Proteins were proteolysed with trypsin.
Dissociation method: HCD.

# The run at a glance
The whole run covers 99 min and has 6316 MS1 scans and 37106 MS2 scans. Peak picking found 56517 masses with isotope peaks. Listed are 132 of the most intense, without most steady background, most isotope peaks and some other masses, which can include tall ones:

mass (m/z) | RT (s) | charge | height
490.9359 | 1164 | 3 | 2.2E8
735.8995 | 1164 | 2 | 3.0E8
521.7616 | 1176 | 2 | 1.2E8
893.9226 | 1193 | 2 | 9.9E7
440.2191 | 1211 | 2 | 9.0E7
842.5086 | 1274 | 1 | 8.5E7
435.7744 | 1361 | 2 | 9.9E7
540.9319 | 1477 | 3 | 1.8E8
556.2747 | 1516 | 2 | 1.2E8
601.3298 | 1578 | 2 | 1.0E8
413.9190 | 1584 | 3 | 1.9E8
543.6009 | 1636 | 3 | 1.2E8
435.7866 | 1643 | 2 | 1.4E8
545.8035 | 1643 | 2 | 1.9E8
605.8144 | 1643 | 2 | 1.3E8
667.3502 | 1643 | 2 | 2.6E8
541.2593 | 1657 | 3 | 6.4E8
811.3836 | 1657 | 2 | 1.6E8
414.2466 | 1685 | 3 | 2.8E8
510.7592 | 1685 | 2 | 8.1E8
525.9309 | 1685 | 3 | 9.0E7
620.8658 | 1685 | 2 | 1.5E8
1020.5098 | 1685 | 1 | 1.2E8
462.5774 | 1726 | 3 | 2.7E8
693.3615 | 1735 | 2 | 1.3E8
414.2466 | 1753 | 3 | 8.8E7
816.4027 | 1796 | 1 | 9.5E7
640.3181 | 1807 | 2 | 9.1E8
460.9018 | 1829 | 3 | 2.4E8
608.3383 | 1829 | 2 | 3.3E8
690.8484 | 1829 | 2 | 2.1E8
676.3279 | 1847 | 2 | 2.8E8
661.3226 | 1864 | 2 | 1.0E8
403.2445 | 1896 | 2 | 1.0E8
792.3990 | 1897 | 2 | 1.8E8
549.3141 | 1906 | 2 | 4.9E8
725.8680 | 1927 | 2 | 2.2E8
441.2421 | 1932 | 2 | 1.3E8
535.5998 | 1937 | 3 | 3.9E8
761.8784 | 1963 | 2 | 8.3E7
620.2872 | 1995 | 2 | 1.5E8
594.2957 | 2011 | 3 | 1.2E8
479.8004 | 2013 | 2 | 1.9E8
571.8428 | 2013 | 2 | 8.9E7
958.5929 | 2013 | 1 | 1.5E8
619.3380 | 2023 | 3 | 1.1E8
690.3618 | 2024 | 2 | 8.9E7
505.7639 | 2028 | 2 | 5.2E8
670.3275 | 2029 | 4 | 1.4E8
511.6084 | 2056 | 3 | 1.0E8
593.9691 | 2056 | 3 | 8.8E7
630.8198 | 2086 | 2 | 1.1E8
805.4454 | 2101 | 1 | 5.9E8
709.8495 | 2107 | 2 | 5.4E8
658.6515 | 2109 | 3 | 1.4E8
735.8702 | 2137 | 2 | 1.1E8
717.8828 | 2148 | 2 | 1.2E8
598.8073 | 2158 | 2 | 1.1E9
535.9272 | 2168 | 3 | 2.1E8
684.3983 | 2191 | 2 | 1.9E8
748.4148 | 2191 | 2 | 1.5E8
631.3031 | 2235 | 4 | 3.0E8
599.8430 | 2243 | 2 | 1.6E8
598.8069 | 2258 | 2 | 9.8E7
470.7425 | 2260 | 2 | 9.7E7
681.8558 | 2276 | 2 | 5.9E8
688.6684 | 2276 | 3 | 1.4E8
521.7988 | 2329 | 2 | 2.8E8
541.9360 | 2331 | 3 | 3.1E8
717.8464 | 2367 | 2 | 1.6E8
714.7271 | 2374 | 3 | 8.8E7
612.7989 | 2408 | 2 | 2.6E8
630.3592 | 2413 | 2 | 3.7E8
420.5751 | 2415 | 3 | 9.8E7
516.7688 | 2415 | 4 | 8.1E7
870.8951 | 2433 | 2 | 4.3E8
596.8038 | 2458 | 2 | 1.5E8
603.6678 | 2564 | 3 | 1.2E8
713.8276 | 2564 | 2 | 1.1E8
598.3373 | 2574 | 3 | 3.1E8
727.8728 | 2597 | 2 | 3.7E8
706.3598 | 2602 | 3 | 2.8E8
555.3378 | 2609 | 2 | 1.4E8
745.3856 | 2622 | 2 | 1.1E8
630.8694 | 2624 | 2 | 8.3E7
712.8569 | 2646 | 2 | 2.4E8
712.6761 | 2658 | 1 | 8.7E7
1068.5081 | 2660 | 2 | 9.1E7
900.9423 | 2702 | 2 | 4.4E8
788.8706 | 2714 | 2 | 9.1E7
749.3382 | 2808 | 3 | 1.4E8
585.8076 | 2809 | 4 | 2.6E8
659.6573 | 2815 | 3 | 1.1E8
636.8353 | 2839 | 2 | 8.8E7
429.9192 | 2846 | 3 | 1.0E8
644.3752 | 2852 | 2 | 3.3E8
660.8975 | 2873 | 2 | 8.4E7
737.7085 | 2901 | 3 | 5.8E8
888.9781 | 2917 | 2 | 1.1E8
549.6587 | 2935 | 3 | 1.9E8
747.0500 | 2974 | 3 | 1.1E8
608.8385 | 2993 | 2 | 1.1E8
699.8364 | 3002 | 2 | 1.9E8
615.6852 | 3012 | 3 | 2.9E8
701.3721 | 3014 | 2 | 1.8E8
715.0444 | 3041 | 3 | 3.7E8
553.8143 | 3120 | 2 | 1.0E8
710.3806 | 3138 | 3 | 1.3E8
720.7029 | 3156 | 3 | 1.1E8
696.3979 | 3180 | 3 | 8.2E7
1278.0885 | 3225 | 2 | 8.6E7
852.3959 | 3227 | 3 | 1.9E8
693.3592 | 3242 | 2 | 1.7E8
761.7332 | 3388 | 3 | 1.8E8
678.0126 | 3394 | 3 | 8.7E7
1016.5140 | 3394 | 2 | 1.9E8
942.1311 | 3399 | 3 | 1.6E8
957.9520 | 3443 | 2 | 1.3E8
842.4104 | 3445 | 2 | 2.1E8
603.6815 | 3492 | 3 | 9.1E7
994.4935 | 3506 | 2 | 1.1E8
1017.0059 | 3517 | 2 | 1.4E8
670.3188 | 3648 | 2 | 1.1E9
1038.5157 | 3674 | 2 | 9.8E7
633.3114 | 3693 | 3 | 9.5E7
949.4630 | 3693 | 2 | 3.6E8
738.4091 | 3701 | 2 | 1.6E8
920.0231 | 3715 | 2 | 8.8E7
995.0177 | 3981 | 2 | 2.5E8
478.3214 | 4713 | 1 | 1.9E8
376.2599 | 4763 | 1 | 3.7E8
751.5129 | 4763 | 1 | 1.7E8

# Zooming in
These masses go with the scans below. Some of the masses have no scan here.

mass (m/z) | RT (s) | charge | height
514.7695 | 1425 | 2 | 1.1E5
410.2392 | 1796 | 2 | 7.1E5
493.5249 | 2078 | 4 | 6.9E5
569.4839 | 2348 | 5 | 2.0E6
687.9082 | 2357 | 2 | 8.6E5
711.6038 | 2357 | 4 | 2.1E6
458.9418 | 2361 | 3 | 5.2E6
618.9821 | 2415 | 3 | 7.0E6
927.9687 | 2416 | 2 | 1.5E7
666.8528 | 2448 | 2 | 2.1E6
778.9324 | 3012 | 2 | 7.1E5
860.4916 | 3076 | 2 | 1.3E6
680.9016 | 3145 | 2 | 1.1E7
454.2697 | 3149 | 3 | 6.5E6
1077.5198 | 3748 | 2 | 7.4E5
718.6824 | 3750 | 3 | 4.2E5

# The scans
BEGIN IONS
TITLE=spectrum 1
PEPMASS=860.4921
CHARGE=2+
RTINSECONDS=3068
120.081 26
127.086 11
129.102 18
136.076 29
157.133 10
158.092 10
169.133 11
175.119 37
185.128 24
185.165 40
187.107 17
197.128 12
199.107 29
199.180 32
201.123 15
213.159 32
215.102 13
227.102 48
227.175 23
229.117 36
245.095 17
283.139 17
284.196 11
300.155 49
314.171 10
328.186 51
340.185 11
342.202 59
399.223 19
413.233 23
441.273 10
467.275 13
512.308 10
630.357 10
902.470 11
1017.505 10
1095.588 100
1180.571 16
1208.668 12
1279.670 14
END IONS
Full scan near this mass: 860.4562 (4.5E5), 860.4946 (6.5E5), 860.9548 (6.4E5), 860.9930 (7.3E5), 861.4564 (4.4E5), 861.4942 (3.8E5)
Proposed peptide: VLDLAIPVNRPGQLQS
Estimated probability: 0.25
Runners-up: VLDLAIPVNRPGQIQS - 0.20; VLDLALPVNRPGQLQS - 0.20
Leucine and isoleucine cannot be told apart here.
Assigned peaks under the best match: 185.165 a2; 213.159 b2; 283.139 int PGQ; 300.155 int DLA; 328.186 b3; 342.202 int LDL; 441.273 b4; 467.275 int PVNR; 512.308 b5; 1095.588 y10; 1208.668 y11

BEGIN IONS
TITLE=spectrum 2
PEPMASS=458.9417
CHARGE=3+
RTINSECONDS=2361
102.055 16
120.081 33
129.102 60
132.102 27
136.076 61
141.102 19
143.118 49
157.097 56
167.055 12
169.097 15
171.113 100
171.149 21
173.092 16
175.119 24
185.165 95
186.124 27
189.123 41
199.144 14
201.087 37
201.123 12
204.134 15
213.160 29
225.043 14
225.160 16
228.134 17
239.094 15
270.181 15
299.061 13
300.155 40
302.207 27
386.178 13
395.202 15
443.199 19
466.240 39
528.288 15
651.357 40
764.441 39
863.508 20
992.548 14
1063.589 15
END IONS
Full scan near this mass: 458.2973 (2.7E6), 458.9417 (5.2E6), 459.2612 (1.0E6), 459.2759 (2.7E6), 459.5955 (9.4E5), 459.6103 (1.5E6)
Proposed peptide: IVVAEVIK(+57.02)AYGR
Estimated probability: 0.90
Runners-up: none close
Assigned peaks: 102.055 immonium E; 136.076 immonium Y; 175.119 y1; 185.165 a2; 213.160 b2; 270.181 int VVA; 300.155 int VAE; 395.202 y3; 466.240 y4; 651.357 y5; 764.441 y6; 863.508 y7; 992.548 y8; 1063.589 y9

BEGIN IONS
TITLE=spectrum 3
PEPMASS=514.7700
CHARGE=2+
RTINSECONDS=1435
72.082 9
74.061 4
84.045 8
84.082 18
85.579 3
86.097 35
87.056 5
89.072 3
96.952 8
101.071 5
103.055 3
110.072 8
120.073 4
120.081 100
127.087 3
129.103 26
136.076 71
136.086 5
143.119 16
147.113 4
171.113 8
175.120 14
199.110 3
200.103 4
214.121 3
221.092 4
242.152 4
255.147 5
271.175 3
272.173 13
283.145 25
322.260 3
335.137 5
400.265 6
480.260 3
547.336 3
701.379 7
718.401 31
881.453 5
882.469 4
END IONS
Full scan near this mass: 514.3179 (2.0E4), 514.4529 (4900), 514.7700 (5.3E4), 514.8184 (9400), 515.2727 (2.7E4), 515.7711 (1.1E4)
Proposed peptide: FYGNFKPR
Estimated probability: 0.99
Runners-up: none close
Assigned peaks: 84.082 immonium K-NH3; 87.056 immonium N; 120.081 immonium F; 136.076 immonium Y; 175.120 y1; 221.092 int YG; 255.147 y2-NH3; 272.173 y2; 283.145 a2; 335.137 int YGN; 400.265 y3; 547.336 y4; 701.379 y6-NH3; 718.401 y6

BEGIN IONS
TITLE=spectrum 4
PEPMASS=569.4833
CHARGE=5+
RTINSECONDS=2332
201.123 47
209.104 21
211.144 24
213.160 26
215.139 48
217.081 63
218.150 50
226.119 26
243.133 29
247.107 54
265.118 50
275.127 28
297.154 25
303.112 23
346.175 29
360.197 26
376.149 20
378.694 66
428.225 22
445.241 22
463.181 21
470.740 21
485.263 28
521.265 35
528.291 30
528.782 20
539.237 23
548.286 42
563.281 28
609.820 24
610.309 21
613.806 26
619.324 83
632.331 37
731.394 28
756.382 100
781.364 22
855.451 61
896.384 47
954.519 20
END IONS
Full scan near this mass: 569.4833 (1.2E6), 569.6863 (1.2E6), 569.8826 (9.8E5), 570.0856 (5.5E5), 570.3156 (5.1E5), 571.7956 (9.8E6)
Proposed peptide: GQPIHHFVGTSTFSEYTVIHAGC(+57.02)VAK
Estimated probability: 0.60
Runners-up: none close
Assigned peaks: 201.123 y2-NH3; 218.150 y2; 428.225 y8++; 528.291 y10++; 609.820 y11++; 855.451 y8; 954.519 y9

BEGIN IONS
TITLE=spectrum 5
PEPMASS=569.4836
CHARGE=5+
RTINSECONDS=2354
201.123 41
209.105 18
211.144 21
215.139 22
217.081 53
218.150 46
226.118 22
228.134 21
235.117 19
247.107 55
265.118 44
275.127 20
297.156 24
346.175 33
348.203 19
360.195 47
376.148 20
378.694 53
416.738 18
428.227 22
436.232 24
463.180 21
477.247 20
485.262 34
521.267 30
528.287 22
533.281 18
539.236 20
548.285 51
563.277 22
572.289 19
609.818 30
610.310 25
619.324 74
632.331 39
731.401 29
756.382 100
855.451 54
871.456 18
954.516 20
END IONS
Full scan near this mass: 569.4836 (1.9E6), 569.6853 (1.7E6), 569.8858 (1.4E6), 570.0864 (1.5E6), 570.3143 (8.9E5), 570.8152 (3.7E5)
Proposed peptide: GQPIHHFVGTSTFSEYTVIHAGC(+57.02)VAK
Estimated probability: 0.90
Runners-up: none close
Assigned peaks: 201.123 y2-NH3; 218.150 y2; 348.203 int PIH; 428.227 y8++; 477.247 y4; 485.262 int PIHH; 528.287 y10++; 533.281 b5; 572.289 b11-H2O++; 609.818 y11++; 632.331 int PIHHF; 731.401 int PIHHFV; 855.451 y8; 954.516 y9

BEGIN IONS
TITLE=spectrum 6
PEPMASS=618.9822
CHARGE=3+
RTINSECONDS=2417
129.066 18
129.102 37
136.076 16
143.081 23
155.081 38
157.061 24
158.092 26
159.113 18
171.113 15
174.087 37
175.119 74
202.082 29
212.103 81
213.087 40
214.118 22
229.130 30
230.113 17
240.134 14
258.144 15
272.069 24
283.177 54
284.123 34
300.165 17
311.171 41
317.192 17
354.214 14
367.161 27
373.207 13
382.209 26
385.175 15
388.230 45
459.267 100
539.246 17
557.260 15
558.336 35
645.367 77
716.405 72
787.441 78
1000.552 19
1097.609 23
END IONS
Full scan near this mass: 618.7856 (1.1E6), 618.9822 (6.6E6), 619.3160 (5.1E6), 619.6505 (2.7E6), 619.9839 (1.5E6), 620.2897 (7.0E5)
Proposed peptide: NSPDATATPGGVAASVAAAAR
Estimated probability: 0.99
Runners-up: none close
Assigned peaks: 143.081 int AA; 155.081 int PG; 158.092 y1-NH3; 171.113 int VA; 174.087 a2; 175.119 y1; 202.082 b2; 212.103 int PGG; 213.087 int PD; 214.118 int GGV; 229.130 y2-NH3; 230.113 int AAS; 240.134 int ASV-H2O; 258.144 int ASV; 284.123 int PDA; 300.165 y3-NH3; 311.171 int PGGV; 317.192 y3; 382.209 int PGGVA; 388.230 y4; 459.267 y5; 557.260 int PDATAT; 558.336 y6; 645.367 y7; 716.405 y8; 787.441 y9; 1000.552 y12; 1097.609 y13

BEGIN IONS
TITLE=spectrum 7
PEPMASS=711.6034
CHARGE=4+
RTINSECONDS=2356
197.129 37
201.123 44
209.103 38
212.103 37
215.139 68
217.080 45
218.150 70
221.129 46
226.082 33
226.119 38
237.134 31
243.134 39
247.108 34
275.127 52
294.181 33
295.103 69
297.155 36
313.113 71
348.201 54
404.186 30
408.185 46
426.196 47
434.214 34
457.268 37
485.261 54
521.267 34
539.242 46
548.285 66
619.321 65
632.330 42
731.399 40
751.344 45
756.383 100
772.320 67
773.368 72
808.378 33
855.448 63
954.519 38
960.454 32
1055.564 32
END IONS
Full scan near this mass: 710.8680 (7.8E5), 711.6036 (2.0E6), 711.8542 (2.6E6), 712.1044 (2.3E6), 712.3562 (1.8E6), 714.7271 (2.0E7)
Same neutral mass as scan 5, in a different charge state and at about the same time. Shared peaks include that scan's y2, y8 and y9.
Proposed peptide: GQPIHHFVGTSTFSEYTVIHAGC(+57.02)VAK
Estimated probability: 0.60
Runners-up: none close
Assigned peaks: 201.123 y2-NH3; 218.150 y2; 855.448 y8; 954.519 y9; 1055.564 y10

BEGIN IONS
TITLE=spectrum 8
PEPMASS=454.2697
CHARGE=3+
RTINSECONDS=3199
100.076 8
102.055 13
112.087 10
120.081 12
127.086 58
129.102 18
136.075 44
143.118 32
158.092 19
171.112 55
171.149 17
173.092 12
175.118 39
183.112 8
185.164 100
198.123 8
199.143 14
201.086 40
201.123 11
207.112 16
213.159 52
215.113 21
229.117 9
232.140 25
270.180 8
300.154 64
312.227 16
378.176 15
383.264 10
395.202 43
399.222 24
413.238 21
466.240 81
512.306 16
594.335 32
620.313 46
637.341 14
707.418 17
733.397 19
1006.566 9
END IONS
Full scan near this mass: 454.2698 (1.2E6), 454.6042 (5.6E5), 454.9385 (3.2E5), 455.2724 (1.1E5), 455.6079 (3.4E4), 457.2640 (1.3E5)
Relative to scan 2, this peptide measures about 14.02 Da lighter. The peaks in common include that scan's b2, y1, y3 and y4. Moved by the same mass: that scan's y5 to 637.341.
Proposed peptide: IVVAEVIK(+43.01)AYGR
Estimated probability: 0.90
Runners-up: none close
Assigned peaks: 102.055 immonium E; 112.087 immonium R-NH3; 136.075 immonium Y; 143.118 int VA-CO; 158.092 y1-NH3; 171.112 int VA; 171.149 int VV-CO; 173.092 int AE-CO; 175.118 y1; 185.164 a2; 199.143 int VV; 201.086 int AE; 201.123 int EV-CO; 213.159 b2; 215.113 y2-NH3; 229.117 int EV; 232.140 y2; 270.180 int VVA; 300.154 int VAE; 312.227 b3; 378.176 y3-NH3; 383.264 b4; 395.202 y3; 399.222 int VVAE; 413.238 int AEVI; 466.240 y4; 512.306 b5; 620.313 y5-NH3; 637.341 y5; 733.397 y6-NH3

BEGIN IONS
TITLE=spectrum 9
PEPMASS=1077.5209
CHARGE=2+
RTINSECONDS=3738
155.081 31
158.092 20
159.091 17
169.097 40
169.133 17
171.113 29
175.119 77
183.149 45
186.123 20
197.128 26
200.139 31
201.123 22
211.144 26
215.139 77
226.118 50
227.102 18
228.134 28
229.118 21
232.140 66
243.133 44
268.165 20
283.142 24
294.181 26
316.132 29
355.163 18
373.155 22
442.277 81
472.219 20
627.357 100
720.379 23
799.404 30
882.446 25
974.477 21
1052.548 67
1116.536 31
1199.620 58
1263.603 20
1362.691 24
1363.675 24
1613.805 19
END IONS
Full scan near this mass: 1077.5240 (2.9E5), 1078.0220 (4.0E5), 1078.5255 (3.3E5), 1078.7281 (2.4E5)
Proposed peptide: ELIGPAM(+15.99)YFGLM(+15.99)GDGQPIGR
Estimated probability: 0.90
Runners-up: none close
Assigned peaks: 158.092 y1-NH3; 175.119 y1; 215.139 a2; 226.118 int GPA; 232.140 y2; 243.133 b2; 268.165 int IGP; 283.142 int GQP; 316.132 int PAM(+15.99); 373.155 int GPAM(+15.99); 442.277 y4; 627.357 y6; 799.404 y8; 882.446 y9-CH4SO; 1052.548 y11-CH4SO; 1116.536 y11; 1199.620 y12-CH4SO; 1263.603 y12

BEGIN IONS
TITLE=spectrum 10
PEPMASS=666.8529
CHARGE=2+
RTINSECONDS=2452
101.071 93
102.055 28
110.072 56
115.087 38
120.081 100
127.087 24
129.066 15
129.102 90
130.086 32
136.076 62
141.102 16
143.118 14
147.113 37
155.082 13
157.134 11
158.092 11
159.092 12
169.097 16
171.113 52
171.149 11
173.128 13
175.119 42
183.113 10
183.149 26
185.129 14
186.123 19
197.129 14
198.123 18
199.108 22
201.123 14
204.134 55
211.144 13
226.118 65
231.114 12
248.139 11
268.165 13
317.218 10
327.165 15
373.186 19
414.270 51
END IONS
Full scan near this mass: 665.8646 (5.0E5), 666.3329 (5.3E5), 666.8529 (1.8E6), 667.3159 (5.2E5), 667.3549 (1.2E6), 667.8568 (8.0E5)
Proposed peptide: TPQFLAM(+15.99)NPLGK
Estimated probability: 0.99
Runners-up: none close
Assigned peaks: 101.071 immonium Q; 120.081 immonium F; 129.102 y1-H2O; 130.086 y1-NH3; 147.113 y1; 171.113 a2; 186.123 y2-H2O; 199.108 b2; 204.134 y2; 268.165 int PLG; 317.218 y3; 327.165 b3; 373.186 int PQF; 414.270 y4

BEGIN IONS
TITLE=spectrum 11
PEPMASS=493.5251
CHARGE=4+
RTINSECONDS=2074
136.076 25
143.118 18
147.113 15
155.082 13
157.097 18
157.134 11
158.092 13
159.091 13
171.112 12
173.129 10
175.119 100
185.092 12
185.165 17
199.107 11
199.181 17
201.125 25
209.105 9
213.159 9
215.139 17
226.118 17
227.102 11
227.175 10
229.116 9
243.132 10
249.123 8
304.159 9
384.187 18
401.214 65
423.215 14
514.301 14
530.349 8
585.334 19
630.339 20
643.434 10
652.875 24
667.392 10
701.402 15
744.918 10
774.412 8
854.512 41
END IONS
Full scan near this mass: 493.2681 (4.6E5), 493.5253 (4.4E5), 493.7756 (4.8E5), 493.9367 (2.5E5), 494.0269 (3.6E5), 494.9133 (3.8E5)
Proposed peptide: SPQAVSPGLVRPDLLHER
Estimated probability: 0.90
Runners-up: none close
Assigned peaks: 157.097 a2; 158.092 y1-NH3; 175.119 y1; 185.092 b2; 304.159 y2; 384.187 b4; 652.875 y11++; 667.392 y5; 701.402 y12++; 744.918 y13++

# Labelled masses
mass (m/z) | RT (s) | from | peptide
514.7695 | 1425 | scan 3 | FYGNFKPR
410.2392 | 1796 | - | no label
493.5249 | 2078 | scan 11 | SPQAVSPGLVRPDLLHER
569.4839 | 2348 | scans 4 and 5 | GQPIHHFVGTSTFSEYTVIHAGC(+57.02)VAK
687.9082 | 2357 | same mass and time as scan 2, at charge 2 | IVVAEVIK(+57.02)AYGR
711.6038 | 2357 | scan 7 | GQPIHHFVGTSTFSEYTVIHAGC(+57.02)VAK (uncertain)
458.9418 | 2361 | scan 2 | IVVAEVIK(+57.02)AYGR
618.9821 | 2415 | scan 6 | NSPDATATPGGVAASVAAAAR
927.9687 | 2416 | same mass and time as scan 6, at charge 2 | NSPDATATPGGVAASVAAAAR
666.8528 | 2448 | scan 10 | TPQFLAM(+15.99)NPLGK
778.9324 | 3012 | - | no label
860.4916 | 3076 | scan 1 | VLDLAIPVNRPGQLQS (only a guess)
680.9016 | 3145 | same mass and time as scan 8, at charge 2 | IVVAEVIK(+43.01)AYGR
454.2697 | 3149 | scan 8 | IVVAEVIK(+43.01)AYGR
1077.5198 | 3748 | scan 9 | ELIGPAM(+15.99)YFGLM(+15.99)GDGQPIGR
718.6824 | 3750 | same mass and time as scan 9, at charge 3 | ELIGPAM(+15.99)YFGLM(+15.99)GDGQPIGR